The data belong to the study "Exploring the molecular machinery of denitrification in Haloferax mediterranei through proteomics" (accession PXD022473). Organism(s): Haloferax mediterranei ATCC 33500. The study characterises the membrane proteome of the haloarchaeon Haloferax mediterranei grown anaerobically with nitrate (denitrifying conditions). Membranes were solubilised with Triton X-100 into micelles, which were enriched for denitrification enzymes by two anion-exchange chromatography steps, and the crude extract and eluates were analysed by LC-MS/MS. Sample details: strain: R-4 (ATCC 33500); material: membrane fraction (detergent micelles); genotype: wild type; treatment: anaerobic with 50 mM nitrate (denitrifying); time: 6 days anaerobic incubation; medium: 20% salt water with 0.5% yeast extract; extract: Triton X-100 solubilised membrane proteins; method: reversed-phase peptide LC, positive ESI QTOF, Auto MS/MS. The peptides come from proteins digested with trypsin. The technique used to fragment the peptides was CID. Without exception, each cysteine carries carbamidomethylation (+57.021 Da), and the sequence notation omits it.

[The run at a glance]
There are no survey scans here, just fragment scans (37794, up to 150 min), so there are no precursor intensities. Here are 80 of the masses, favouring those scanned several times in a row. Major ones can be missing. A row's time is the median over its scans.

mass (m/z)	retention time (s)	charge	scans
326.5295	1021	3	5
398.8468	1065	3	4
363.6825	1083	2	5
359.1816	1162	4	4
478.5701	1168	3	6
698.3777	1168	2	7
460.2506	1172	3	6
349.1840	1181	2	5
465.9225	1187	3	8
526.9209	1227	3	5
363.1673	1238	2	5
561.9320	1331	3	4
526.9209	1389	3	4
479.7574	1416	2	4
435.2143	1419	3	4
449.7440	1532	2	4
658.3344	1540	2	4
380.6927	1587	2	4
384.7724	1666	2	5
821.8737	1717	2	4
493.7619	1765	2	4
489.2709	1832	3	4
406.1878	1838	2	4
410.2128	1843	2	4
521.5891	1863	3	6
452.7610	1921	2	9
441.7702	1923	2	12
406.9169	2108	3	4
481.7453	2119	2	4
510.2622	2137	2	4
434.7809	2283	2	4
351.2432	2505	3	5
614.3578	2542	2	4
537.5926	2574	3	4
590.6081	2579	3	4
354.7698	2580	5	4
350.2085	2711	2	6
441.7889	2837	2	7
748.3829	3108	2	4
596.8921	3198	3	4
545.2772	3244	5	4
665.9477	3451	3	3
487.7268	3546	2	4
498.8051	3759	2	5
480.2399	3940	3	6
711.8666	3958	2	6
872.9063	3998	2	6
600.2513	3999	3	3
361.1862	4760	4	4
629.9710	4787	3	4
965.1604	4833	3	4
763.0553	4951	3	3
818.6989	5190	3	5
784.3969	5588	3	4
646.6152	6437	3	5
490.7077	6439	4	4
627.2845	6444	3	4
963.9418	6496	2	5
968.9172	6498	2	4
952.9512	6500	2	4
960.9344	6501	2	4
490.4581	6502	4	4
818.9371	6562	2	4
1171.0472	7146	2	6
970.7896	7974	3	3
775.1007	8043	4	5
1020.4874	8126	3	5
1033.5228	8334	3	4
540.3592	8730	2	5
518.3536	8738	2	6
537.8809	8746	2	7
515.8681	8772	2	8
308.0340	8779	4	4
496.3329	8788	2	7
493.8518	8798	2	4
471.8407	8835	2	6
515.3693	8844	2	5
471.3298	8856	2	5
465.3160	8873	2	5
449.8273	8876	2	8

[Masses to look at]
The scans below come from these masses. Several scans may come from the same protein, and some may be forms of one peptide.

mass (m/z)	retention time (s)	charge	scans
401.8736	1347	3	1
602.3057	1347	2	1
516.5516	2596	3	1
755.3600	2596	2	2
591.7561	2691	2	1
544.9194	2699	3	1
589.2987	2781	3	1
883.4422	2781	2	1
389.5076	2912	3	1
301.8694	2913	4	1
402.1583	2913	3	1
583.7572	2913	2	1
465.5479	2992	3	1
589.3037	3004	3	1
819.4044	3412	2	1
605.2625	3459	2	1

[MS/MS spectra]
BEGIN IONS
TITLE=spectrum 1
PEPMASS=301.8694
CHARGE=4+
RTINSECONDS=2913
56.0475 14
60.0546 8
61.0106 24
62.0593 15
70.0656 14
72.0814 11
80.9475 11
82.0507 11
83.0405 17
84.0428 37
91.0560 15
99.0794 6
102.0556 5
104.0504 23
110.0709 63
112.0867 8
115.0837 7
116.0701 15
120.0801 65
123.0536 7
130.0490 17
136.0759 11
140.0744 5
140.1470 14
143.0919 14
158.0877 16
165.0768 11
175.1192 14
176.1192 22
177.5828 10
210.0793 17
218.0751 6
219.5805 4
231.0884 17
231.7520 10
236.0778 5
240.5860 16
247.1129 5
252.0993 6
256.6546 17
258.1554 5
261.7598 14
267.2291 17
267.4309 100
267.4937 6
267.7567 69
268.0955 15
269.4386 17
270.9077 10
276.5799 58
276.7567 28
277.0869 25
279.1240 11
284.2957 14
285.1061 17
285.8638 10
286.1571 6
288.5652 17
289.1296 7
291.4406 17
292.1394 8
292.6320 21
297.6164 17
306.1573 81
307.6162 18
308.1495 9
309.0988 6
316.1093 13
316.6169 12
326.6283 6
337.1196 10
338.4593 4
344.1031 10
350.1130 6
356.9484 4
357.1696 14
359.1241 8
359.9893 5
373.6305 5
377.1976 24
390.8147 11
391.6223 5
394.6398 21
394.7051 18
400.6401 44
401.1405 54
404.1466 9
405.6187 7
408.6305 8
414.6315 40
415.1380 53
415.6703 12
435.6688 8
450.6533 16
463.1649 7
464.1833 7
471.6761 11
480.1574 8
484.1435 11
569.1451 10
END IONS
Fragment matches: y1 175.1192; y2 306.1573; y3 377.1976; b4^2+ 276.5799; b5^2+ 350.1130; b6^2+ 414.6315; y2-NH3 289.1296; y6-H2O^2+ 394.6398; parent-NH3^4+ 297.6164; imm(E) 102.0556; imm(M) 104.0504; imm(H) 110.0709; imm(R-NH3) 112.0867; imm(F) 120.0801
Best candidate: HNFDFEAMR with a calcium ion in place of two protons (+37.947 Da); the site is not settled (0.90)

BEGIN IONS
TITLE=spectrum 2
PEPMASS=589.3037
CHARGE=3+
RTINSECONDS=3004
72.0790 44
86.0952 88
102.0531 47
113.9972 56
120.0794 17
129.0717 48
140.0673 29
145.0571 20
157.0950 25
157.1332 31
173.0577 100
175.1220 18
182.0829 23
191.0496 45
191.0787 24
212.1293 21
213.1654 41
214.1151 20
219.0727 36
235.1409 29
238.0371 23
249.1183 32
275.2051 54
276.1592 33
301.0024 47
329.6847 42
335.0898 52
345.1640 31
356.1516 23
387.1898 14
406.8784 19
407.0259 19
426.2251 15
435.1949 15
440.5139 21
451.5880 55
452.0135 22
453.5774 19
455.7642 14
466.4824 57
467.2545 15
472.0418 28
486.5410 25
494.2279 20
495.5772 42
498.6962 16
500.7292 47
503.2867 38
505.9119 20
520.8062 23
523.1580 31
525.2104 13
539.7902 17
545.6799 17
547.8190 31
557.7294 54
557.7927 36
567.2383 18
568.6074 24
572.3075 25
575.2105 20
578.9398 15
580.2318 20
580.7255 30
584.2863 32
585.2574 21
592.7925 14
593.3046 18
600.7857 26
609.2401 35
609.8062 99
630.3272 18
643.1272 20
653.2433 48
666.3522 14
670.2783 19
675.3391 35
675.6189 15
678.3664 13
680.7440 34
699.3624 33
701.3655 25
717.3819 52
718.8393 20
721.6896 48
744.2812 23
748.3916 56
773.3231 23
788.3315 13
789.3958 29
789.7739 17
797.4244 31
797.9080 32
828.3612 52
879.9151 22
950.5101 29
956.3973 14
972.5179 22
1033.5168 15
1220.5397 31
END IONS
Fragment matches: nothing assigned
Best candidate: not identified

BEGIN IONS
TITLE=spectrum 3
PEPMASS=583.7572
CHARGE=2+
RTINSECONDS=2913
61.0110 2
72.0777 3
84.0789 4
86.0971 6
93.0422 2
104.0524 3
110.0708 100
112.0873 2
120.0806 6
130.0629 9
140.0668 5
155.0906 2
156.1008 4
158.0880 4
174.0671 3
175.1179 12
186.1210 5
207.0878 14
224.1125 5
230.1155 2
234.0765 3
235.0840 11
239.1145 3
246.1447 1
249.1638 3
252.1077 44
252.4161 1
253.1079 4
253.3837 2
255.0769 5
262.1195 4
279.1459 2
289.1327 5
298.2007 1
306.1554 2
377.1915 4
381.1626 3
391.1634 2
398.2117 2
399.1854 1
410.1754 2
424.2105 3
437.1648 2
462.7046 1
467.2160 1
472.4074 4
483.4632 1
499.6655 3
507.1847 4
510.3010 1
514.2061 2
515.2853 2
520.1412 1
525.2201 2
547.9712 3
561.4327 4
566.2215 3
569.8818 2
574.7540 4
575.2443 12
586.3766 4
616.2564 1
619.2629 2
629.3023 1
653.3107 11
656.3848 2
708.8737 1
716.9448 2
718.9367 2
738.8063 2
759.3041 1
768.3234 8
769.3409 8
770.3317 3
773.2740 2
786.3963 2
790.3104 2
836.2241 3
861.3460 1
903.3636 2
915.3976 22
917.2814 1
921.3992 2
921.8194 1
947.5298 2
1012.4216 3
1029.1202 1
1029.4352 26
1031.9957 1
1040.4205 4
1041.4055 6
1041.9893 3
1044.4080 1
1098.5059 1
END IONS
Relative to scan 1, this peptide measures about 37.95 Da lighter. Shared peaks include that scan's y1, y2 and y3.
Fragment matches: y1 175.1179; y2 306.1554; y3 377.1915; y5 653.3107; y6 768.3234; y7 915.3976; y8 1029.4352; b2 252.1077; b3 399.1854; b4 514.2061; b6 790.3104; b7 861.3460; y2-NH3 289.1327; y8-NH3 1012.4216; b2-NH3 235.0840; b3-H2O 381.1626; b6-NH3 773.2740; a2 224.1125; parent-H2O^2+ 574.7540; parent-NH3^2+ 575.2443; internal-NF 262.1195; imm(M) 104.0524; imm(H) 110.0708; imm(R-NH3) 112.0873; imm(F) 120.0806
Best candidate: HNFDFEAMR (0.99)

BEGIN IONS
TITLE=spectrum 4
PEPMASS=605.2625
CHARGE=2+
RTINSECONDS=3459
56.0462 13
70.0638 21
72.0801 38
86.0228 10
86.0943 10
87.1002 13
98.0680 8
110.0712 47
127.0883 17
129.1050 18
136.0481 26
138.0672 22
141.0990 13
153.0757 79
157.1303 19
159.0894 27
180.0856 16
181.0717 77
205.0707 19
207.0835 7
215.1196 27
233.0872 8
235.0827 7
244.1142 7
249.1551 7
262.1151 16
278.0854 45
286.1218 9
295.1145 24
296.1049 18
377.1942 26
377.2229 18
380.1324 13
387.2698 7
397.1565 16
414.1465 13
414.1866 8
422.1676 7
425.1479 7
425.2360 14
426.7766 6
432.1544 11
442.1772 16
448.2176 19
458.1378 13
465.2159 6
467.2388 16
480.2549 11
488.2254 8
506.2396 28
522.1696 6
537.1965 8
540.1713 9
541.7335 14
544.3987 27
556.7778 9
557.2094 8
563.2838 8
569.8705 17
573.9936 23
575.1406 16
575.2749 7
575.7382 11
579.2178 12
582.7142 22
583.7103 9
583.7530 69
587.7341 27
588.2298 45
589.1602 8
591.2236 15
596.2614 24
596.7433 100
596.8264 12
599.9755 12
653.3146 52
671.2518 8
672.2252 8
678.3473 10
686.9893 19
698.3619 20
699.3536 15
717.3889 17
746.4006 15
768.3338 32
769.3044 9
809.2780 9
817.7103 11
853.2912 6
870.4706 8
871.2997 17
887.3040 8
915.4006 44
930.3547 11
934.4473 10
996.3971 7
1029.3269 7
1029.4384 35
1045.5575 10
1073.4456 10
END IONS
Against scan 3, this peptide measures about 43.01 Da heavier. Recurring here: scan 3's y3, y6, y7 and y8. Shifted by that mass: that scan's b2 to 295.1145, b4 to 557.2094.
Fragment matches: y3 377.1942; y4 506.2396; y6 768.3338; y7 915.4006; y8 1029.4384; b1 181.0717; b2 295.1145; b3 442.1772; b4 557.2094; y4-H2O 488.2254; b2-NH3 278.0854; a1 153.0757; a3 414.1866; parent-NH3^2+ 596.7433; imm(H) 110.0712
Best candidate: [Carbamyl]-HNFDFEAMR (0.85) / other (0.15)

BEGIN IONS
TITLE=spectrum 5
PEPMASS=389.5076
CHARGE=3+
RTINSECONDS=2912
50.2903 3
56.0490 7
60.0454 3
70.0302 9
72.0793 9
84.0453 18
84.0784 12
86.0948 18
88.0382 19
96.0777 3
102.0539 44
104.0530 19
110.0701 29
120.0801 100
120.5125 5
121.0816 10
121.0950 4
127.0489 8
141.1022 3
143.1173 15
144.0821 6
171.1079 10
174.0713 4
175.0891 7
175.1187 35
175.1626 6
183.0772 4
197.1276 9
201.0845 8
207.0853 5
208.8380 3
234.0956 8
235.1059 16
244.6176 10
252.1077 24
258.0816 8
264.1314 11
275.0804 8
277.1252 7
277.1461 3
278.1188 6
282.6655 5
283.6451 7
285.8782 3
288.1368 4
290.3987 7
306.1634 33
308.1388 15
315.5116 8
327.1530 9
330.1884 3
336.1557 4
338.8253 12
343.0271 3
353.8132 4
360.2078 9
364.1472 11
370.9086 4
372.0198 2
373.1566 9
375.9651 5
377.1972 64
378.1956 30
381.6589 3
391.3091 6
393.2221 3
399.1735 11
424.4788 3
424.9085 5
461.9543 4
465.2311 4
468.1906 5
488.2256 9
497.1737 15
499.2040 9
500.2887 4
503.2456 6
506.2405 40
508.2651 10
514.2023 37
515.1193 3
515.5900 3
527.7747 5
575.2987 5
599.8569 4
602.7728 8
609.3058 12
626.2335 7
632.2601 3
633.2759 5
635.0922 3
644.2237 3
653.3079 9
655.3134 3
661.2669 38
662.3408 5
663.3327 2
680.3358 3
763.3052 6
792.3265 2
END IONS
The same neutral mass as scan 3, at another charge and at about the same time. Recurring here: that scan's b2, b4, y1, y2, y3 and y5.
Fragment matches: y1 175.1187; y2 306.1634; y3 377.1972; y4 506.2405; y5 653.3079; y5^2+ 327.1530; b2 252.1077; b3 399.1735; b4 514.2023; b5 661.2669; y4-H2O 488.2256; y4-H2O^2+ 244.6176; b2-H2O 234.0956; b4-NH3 497.1737; a5 633.2759; internal-EA-H2O 183.0772; internal-EA 201.0845; imm(E-H2O) 84.0453; imm(D) 88.0382; imm(E) 102.0539; imm(M) 104.0530; imm(H) 110.0701; imm(F) 120.0801; imm(F) isotope 121.0816
Best candidate: HNFDFEAMR (0.99)

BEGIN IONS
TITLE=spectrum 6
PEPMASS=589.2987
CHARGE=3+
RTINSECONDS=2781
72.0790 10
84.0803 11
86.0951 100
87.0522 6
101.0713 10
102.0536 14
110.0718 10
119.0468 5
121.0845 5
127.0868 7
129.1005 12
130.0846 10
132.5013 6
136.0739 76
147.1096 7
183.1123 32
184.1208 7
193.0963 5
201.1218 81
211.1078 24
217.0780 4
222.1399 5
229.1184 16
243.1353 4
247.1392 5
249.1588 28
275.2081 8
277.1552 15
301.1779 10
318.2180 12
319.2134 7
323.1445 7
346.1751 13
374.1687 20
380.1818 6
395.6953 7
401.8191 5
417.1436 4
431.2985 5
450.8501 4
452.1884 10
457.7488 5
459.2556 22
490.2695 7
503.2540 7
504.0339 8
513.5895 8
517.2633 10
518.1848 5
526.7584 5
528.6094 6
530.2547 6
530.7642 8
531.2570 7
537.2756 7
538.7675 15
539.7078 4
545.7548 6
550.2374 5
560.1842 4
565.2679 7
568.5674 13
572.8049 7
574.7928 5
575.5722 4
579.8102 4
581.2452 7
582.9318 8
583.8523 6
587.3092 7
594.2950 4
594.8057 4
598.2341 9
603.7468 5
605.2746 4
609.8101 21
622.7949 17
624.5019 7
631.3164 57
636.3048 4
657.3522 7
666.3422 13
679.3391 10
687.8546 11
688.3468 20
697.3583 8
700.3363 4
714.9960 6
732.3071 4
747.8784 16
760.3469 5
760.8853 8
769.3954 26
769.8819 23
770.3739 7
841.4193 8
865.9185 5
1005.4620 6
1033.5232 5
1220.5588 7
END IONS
Fragment matches: y2 318.2180; y5 697.3583; y8^2+ 538.7675; y10^2+ 631.3164; y11^2+ 687.8546; y12^2+ 769.3954; b2 229.1184; y1-NH3 130.0846; y4-NH3 517.2633; y5-H2O 679.3391; y8-NH3^2+ 530.2547; y9-NH3^2+ 594.2950; y10-NH3^2+ 622.7949; y12-NH3^2+ 760.8853; b2-H2O 211.1078; b3-H2O 374.1687; b9-NH3^2+ 526.7584; a1 102.0536; a2 201.1218; internal-EL 243.1353; internal-YI 277.1552; internal-GQHE 452.1884; imm(V) 72.0790; imm(K-NH3) 84.0803; imm(L/I) 86.0951; imm(Q) 101.0713; imm(H) 110.0718; imm(Y) 136.0739
Best candidate: EVYIGQHELYTDK[Carbamyl]K (0.35) / other (0.65)

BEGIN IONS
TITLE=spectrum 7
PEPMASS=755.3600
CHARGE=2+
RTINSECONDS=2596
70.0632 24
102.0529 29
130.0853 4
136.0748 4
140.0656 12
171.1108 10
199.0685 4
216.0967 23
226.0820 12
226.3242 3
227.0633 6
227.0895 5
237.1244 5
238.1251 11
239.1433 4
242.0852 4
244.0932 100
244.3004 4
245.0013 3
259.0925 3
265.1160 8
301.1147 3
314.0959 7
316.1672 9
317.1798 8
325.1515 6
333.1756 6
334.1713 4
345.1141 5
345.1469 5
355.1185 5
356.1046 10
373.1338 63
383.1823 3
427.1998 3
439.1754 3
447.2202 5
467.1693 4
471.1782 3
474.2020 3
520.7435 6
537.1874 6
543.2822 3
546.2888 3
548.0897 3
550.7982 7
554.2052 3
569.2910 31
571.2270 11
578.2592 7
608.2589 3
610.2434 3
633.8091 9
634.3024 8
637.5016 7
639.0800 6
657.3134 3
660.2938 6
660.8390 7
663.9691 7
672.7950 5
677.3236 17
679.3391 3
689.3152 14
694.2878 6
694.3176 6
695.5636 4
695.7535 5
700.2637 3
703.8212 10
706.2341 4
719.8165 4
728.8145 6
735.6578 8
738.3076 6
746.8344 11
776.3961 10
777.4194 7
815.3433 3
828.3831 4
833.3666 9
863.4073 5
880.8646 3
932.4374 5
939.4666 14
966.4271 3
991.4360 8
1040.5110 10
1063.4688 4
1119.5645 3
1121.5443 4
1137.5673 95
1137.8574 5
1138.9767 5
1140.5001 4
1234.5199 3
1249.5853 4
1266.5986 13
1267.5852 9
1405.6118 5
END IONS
Fragment matches: y3 333.1756; y4 447.2202; y5 578.2592; y6 677.3236; y7 776.3961; y8 939.4666; y9 1040.5110; y10 1137.5673; y10^2+ 569.2910; y11 1266.5986; y11^2+ 633.8091; b2 244.0932; b3 373.1338; b5 571.2270; b7 833.3666; b8 932.4374; b9 1063.4688; b11 1234.5199; y1-NH3 130.0853; y6-NH3 660.2938; y10-H2O 1119.5645; y11-NH3 1249.5853; y12-H2O^2+ 689.3152; b2-H2O 226.0820; b2-NH3 227.0633; b3-H2O 355.1185; b3-NH3 356.1046; b5-NH3 554.2052; b7-H2O 815.3433; a2 216.0967; a3 345.1469; parent-NH3^2+ 746.8344; internal-TY-CO 237.1244; internal-EE 259.0925; internal-TY 265.1160; internal-NGE 301.1147; imm(P) 70.0632; imm(Y) 136.0748
Best candidate: NEEPTYVVMNGEK (0.90)

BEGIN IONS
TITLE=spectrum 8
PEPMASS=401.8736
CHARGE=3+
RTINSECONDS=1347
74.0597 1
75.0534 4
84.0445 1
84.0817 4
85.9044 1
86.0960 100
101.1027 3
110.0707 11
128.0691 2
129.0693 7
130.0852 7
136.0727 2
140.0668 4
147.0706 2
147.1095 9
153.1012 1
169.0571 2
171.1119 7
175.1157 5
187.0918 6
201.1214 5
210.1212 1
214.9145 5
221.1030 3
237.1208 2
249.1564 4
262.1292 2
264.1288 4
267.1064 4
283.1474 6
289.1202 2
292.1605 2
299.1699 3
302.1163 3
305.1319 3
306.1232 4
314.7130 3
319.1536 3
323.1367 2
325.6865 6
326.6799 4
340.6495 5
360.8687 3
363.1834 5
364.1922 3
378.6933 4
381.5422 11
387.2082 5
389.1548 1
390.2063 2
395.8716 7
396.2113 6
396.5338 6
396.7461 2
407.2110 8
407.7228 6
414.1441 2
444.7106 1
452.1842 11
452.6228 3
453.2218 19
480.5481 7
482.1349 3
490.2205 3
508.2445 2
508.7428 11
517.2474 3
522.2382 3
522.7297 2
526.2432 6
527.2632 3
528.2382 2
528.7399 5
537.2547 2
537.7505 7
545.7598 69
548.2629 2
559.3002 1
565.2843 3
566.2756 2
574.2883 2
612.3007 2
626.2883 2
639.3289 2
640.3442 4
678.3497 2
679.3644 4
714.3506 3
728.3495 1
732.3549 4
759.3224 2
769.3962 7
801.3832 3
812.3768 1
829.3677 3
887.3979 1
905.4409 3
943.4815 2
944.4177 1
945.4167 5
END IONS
Fragment matches: y1 147.1095; y1^2+ 74.0597; y3 363.1834; y4 526.2432; y5 639.3289; y7 905.4409; y7^2+ 453.2218; y8^2+ 517.2474; y9^2+ 545.7598; b2 171.1119; b3 299.1699; b6 678.3497; y1-NH3 130.0852; y4-H2O 508.2445; y7-NH3^2+ 444.7106; y8-NH3^2+ 508.7428; y9-NH3^2+ 537.2547; b2-H2O 153.1012; parent-H2O^3+ 395.8716; internal-HE 267.1064; internal-GQHE 452.1842; imm(E-H2O) 84.0445; imm(K-NH3) 84.0817; imm(L/I) 86.0960; imm(H) 110.0707; imm(Y) 136.0727
Best candidate: IGQHELYTDK (0.99)

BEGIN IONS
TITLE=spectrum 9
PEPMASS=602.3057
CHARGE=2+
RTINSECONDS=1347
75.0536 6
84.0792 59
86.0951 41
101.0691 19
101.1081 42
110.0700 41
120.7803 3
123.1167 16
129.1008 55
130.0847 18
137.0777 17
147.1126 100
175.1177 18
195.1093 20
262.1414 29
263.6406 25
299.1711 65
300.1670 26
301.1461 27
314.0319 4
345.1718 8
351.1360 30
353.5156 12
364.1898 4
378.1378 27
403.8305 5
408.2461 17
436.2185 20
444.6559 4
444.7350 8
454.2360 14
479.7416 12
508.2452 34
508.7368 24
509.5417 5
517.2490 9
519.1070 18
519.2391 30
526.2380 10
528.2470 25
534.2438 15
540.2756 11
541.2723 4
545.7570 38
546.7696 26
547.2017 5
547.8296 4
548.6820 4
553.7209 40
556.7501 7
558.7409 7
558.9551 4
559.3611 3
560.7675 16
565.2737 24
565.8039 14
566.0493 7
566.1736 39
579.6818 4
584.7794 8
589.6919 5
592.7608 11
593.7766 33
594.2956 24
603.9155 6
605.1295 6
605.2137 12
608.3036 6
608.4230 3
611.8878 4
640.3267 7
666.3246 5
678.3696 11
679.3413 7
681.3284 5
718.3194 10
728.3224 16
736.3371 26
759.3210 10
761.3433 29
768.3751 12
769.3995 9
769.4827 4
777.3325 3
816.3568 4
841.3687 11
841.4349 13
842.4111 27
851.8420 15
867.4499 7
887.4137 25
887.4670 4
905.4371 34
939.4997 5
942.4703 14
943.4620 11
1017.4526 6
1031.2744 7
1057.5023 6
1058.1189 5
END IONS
The same neutral mass as scan 8, in a different charge state and at about the same time. Recurring here: scan 8's b3, y1, y7, y8^2+ and y9^2+.
Fragment matches: y1 147.1126; y2 262.1414; y6 768.3751; y7 905.4371; y8^2+ 517.2490; y9^2+ 545.7570; b3 299.1711; b5 565.2737; b6 678.3696; b7 841.4349; b8 942.4703; b9 1057.5023; y1-H2O 129.1008; y1-NH3 130.0847; y3-H2O 345.1718; y4-H2O 508.2452; y7-H2O 887.4137; y8-NH3^2+ 508.7368; imm(L/I) 86.0951; imm(K) 101.1081; imm(H) 110.0700
Best candidate: IGQHELYTDK (0.99)

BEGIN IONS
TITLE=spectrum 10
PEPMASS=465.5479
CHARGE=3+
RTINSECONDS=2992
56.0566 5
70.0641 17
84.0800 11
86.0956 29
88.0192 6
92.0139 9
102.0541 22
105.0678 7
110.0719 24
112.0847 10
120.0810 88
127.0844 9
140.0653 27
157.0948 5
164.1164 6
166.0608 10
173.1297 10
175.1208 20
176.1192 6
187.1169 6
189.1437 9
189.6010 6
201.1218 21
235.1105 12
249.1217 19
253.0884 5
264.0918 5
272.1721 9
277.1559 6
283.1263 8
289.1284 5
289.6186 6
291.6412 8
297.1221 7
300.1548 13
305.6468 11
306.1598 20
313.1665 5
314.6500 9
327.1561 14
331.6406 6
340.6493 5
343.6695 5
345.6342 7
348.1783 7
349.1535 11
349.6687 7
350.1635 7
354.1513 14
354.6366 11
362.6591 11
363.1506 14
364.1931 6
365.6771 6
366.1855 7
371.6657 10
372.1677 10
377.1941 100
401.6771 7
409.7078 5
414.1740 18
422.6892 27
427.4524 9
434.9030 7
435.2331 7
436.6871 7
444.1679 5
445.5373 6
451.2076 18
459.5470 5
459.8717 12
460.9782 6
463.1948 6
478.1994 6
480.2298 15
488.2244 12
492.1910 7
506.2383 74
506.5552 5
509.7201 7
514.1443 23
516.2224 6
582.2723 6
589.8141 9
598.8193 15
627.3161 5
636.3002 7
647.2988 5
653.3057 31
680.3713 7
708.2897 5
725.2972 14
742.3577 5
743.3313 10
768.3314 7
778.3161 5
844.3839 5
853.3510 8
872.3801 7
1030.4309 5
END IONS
Against scan 4, this peptide measures about 185.11 Da heavier. Shared peaks include scan 4's y3, y4 and y6. Shifted by that mass: scan 4's b1 to 366.1855 (b3 here), b2 to 480.2298 (b4 here).
Fragment matches: y1 175.1208; y2 306.1598; y3 377.1941; y4 506.2383; y5 653.3057; y5^2+ 327.1561; y6 768.3314; b3 366.1855; b4 480.2298; b6^2+ 371.6657; b8^2+ 509.7201; y2-NH3 289.1284; y4-H2O 488.2244; b3-H2O 348.1783; b6-NH3 725.2972; b6-H2O^2+ 362.6591; b6-NH3^2+ 363.1506; b7-NH3^2+ 436.6871; parent-H2O^3+ 459.5470; parent-NH3^3+ 459.8717; imm(K-NH3) 84.0800; imm(E) 102.0541; imm(H) 110.0719; imm(F) 120.0810
Best candidate: [Carbamyl]-GKHNFDFEAMR (0.60) / GK[Carbamyl]HNFDFEAMR (0.25)
The site of the modification is ambiguous.

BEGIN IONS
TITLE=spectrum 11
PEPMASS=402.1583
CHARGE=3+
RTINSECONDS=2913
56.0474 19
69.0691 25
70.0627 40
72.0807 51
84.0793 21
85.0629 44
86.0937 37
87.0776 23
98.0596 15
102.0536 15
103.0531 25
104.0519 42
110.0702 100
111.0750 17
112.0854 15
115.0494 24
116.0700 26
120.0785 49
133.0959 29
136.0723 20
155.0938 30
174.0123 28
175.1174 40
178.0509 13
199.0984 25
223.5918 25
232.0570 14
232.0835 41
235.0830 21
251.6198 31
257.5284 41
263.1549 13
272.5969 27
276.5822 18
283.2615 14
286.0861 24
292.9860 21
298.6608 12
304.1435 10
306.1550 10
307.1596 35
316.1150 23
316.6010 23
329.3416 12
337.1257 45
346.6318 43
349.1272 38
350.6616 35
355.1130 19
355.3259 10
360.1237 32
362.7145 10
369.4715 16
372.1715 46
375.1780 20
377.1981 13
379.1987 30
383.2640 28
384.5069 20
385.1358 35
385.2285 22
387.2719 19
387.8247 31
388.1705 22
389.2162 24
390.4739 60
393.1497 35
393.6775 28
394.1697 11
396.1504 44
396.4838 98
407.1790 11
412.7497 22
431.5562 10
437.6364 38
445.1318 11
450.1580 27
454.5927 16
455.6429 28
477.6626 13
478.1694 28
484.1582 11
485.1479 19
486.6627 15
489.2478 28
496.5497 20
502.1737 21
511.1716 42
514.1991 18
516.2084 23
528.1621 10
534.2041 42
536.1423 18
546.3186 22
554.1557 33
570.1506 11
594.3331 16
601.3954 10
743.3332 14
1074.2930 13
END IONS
Fragment matches: y1 175.1174; y2 306.1550; y3 377.1981; y4^2+ 272.5969; y8^2+ 534.2041; b4 514.1991; b7^2+ 450.1580; y5-H2O^2+ 337.1257; b2-NH3 235.0830; parent-H2O^3+ 396.1504; parent-NH3^3+ 396.4838; imm(M) 104.0519; imm(H) 110.0702; imm(R-NH3) 112.0854; imm(F) 120.0785; imm(H) isotope 111.0750
Best candidate: HNFDFEAMR and a potassium ion in place of a proton (+37.956 Da), position not fixed by the fragments (0.40) / other (0.60)

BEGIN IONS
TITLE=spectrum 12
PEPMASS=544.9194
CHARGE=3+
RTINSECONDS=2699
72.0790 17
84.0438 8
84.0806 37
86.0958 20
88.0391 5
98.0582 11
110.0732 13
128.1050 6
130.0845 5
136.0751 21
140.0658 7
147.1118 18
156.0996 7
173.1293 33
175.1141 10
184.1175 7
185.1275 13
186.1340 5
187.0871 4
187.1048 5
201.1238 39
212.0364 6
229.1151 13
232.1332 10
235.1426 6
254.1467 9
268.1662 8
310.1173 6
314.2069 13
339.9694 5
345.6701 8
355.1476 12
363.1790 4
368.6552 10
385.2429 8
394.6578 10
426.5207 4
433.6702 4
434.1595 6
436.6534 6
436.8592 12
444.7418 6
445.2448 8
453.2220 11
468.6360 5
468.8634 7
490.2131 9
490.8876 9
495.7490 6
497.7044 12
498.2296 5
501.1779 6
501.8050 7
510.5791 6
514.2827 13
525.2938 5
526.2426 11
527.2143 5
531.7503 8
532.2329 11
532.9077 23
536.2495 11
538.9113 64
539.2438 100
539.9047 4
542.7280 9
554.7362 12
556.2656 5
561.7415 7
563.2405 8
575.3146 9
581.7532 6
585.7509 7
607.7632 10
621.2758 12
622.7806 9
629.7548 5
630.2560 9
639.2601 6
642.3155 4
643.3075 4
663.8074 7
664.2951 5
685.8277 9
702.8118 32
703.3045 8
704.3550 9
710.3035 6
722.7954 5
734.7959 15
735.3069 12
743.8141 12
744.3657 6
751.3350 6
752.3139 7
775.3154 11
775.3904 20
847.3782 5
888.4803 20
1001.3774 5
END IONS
Fragment matches: nothing assigned
Best candidate: not identified

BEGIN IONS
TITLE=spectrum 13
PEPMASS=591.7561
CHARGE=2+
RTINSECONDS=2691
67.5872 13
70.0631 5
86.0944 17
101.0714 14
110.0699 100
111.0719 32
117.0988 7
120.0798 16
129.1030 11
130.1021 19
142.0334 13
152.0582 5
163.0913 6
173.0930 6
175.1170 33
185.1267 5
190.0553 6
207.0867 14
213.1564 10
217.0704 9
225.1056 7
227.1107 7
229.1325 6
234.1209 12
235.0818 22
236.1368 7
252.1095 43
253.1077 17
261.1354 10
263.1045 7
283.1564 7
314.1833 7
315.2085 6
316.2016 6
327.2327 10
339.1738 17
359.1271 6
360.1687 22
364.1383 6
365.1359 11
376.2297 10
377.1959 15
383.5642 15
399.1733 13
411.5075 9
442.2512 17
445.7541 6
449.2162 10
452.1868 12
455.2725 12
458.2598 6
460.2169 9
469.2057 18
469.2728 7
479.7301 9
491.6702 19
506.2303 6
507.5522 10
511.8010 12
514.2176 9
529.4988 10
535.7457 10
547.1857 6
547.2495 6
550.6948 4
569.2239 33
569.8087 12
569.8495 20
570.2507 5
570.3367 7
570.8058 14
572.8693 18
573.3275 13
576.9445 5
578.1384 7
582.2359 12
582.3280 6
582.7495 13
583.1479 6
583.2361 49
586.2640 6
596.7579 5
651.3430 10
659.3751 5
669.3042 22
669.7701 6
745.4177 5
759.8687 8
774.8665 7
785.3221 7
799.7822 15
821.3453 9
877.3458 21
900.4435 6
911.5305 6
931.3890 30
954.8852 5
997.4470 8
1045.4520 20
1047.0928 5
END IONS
Against scan 5, the neutral mass is about 16.00 Da heavier. Recurring here: scan 5's b2, b3 and y1. Moved by the same mass: that scan's y5 to 669.3042.
Fragment matches: y1 175.1170; y5 669.3042; y7 931.3890; y8 1045.4520; b2 252.1095; b3 399.1733; y4-NH3^2+ 253.1077; y8-H2O^2+ 514.2176; b2-NH3 235.0818; parent-H2O^2+ 582.7495; parent-NH3^2+ 583.2361; imm(H) 110.0699; imm(F) 120.0798
Best candidate: HNFDFEAM[Oxidation]R (0.99)

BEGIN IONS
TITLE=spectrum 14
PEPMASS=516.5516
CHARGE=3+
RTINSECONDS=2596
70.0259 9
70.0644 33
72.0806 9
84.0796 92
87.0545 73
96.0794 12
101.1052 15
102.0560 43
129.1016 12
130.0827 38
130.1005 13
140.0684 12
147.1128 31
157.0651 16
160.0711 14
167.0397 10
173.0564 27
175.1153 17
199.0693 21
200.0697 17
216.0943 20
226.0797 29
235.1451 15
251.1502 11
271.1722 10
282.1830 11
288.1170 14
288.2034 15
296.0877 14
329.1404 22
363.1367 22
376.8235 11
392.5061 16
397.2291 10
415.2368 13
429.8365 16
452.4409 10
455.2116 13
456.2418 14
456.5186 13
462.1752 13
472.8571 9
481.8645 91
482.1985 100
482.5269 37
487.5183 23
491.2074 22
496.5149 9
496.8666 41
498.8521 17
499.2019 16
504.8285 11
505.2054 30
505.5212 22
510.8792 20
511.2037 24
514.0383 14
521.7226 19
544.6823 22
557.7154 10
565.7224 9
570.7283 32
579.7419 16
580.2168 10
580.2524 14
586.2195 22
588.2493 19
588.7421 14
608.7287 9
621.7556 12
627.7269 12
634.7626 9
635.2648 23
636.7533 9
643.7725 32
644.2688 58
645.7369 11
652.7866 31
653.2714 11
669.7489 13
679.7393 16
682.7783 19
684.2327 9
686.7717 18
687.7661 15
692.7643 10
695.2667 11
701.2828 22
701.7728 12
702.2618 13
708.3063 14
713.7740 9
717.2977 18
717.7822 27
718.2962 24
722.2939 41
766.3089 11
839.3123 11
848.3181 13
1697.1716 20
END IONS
Fragment matches: nothing assigned
Best candidate: unidentified

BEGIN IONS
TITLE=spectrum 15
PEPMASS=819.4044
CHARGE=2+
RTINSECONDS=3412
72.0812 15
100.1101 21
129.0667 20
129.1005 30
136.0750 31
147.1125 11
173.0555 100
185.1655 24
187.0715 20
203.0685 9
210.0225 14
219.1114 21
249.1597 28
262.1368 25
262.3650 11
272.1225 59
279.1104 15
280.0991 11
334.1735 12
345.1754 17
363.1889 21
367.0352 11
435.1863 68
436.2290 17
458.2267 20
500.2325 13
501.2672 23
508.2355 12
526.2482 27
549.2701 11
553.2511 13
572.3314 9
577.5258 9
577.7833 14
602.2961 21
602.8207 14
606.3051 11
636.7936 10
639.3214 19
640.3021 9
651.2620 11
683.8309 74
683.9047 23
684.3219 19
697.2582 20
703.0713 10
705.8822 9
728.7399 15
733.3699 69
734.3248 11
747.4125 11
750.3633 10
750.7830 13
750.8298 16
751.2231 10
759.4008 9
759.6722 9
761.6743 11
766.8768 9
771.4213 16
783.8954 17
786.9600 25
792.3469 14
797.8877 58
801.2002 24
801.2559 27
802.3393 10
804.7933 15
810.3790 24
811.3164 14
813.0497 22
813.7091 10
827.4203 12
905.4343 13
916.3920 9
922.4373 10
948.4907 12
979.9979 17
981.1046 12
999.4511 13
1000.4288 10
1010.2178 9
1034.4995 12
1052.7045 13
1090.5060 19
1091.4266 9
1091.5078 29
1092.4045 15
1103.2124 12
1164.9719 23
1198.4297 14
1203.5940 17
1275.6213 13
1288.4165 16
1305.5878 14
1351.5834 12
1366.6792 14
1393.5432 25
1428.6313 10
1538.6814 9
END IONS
Relative to scan 8, this peptide measures about 434.20 Da heavier. Shared peaks include scan 8's y1, y3, y4 and y7.
Fragment matches: y1 147.1125; y2 262.1368; y3 363.1889; y4 526.2482; y7 905.4343; y9 1090.5060; y10 1203.5940; y10^2+ 602.2961; y11 1366.6792; y11^2+ 683.8309; y12^2+ 733.3699; b1 173.0555; b2 272.1225; b3 435.1863; b8 999.4511; b8^2+ 500.2325; b10 1275.6213; y1-H2O 129.1005; y3-H2O 345.1754; y4-H2O 508.2355; y6-H2O 750.3633; parent-H2O^2+ 810.3790; internal-YIG 334.1735; internal-IGQH 436.2290; imm(V) 72.0812; imm(Y) 136.0750
Best candidate: [Carbamyl]-EVYIGQHELYTDK (0.90)

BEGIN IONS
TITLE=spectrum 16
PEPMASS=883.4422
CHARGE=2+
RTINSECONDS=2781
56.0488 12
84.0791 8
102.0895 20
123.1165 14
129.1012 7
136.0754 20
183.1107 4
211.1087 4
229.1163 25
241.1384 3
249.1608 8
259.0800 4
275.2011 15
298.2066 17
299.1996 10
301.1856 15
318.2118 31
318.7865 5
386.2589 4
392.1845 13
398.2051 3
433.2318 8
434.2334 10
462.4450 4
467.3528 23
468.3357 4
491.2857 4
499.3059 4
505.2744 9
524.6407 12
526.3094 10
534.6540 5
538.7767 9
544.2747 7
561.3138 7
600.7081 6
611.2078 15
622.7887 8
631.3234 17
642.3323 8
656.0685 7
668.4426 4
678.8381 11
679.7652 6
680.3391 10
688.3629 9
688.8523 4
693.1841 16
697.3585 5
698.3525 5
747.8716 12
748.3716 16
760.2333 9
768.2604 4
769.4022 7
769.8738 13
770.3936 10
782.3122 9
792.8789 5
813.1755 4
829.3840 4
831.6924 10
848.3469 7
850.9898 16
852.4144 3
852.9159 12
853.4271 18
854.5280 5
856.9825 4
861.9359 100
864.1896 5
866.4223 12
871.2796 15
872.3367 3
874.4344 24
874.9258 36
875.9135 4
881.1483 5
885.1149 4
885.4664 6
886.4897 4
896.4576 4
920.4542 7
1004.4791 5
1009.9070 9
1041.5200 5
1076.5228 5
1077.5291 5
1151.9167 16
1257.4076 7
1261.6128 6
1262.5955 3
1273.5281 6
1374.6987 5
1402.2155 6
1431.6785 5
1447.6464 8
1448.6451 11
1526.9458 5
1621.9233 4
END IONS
Fragment matches: y2 318.2118; y5 697.3585; y8 1076.5228; y8^2+ 538.7767; y10 1261.6128; y10^2+ 631.3234; y11 1374.6987; b2 229.1163; b3 392.1845; b4 505.2744; b12 1448.6451; y1-H2O 129.1012; y2-NH3 301.1856; y10-NH3^2+ 622.7887; y11-H2O^2+ 678.8381; b2-H2O 211.1087; b5-H2O 544.2747; parent-H2O^2+ 874.4344; parent-NH3^2+ 874.9258; imm(Y) 136.0754; y8 isotope 1077.5291
Best candidate: EVYIGQHELYTDK[Carbamyl]K (0.35) / other (0.65)

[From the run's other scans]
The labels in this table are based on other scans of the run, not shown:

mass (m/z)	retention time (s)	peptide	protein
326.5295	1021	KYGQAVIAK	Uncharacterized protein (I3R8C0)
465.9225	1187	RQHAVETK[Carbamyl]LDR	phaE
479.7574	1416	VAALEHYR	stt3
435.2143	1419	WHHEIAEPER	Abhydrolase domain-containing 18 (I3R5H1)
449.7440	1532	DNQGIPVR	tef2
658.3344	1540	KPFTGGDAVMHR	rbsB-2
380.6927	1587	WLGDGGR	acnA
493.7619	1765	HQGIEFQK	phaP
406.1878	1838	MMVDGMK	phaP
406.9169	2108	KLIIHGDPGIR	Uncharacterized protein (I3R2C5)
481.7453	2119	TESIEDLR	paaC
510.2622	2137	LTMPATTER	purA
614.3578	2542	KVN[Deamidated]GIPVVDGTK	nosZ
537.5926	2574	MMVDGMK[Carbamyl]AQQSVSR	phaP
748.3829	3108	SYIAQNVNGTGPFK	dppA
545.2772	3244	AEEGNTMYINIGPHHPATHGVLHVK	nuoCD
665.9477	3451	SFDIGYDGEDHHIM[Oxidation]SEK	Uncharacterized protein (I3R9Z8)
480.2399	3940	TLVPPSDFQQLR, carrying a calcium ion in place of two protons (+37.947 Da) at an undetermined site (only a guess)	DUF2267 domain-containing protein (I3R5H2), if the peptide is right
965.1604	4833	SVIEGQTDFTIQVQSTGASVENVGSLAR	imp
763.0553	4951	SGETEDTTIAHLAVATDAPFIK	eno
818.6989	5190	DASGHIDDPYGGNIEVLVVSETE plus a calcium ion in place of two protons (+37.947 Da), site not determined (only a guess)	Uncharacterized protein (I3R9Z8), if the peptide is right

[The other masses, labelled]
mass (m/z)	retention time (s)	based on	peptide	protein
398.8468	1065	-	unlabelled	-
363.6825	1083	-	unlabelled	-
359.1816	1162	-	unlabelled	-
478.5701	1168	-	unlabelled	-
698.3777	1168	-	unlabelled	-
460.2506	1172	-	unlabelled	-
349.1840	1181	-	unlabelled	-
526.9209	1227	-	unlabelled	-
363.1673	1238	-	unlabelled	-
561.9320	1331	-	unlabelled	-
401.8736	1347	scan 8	IGQHELYTDK	aniA
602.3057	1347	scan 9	IGQHELYTDK	aniA
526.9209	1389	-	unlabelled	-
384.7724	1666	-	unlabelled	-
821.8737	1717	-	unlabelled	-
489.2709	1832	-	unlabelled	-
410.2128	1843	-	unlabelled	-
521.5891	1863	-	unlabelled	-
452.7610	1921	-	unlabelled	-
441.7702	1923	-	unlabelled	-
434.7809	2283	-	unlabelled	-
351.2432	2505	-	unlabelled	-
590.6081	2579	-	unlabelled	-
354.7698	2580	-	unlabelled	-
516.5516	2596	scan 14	unlabelled	-
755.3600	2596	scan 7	NEEPTYVVMNGEK	aniA
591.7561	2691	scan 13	HNFDFEAM[Oxidation]R	aniA
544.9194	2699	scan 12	unlabelled	-
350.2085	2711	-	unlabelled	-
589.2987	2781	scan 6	EVYIGQHELYTDK[Carbamyl]K (only a guess)	aniA, if the peptide is right
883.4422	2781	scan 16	EVYIGQHELYTDK[Carbamyl]K (only a guess)	aniA, if the peptide is right
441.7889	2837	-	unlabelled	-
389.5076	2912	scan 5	HNFDFEAMR	aniA
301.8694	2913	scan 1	HNFDFEAMR, carrying a calcium ion in place of two protons (+37.947 Da) at an undetermined site	aniA
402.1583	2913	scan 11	HNFDFEAMR with a potassium ion in place of a proton (+37.956 Da) (unlocalised) (only a guess)	aniA, if the peptide is right
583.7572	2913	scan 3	HNFDFEAMR	aniA
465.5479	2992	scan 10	[Carbamyl]-GKHNFDFEAMR (site uncertain)	aniA
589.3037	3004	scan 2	unlabelled	-
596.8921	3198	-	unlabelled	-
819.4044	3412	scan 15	[Carbamyl]-EVYIGQHELYTDK	aniA
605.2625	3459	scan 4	[Carbamyl]-HNFDFEAMR	aniA
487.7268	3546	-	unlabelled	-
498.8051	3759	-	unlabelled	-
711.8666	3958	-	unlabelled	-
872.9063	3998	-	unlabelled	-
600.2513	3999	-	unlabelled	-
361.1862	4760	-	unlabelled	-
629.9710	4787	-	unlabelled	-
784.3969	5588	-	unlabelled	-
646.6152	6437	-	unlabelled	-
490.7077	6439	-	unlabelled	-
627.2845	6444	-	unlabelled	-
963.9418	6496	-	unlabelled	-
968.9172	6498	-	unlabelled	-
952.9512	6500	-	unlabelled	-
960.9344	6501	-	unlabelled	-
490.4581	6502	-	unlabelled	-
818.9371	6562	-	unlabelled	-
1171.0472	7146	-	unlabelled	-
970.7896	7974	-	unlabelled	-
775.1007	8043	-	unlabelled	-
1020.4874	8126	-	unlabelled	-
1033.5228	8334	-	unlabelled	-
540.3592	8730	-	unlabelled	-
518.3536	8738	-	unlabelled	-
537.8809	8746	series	likely a PEG-type polymer or detergent, in a series 44.026 Da apart in neutral mass	-
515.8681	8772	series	likely a PEG-type polymer or detergent, in a series 44.026 Da apart in neutral mass	-
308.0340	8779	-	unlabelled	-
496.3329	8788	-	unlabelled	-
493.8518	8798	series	likely a PEG-type polymer or detergent, in a series 44.026 Da apart in neutral mass	-
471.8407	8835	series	likely a PEG-type polymer or detergent, in a series 44.026 Da apart in neutral mass	-
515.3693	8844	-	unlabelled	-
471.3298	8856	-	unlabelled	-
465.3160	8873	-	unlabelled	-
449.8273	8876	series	likely a PEG-type polymer or detergent, in a series 44.026 Da apart in neutral mass	-

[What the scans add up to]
- Scans 1, 3, 4, 5, 7, 8, 9, 10, 13 and 15: 5 peptides of Copper-containing nitrite reductase (aniA, I3R6L2). These scans cover residues 201-213 and 219-242 of its 359 residues. Scans 6, 11 and 16 may belong here too.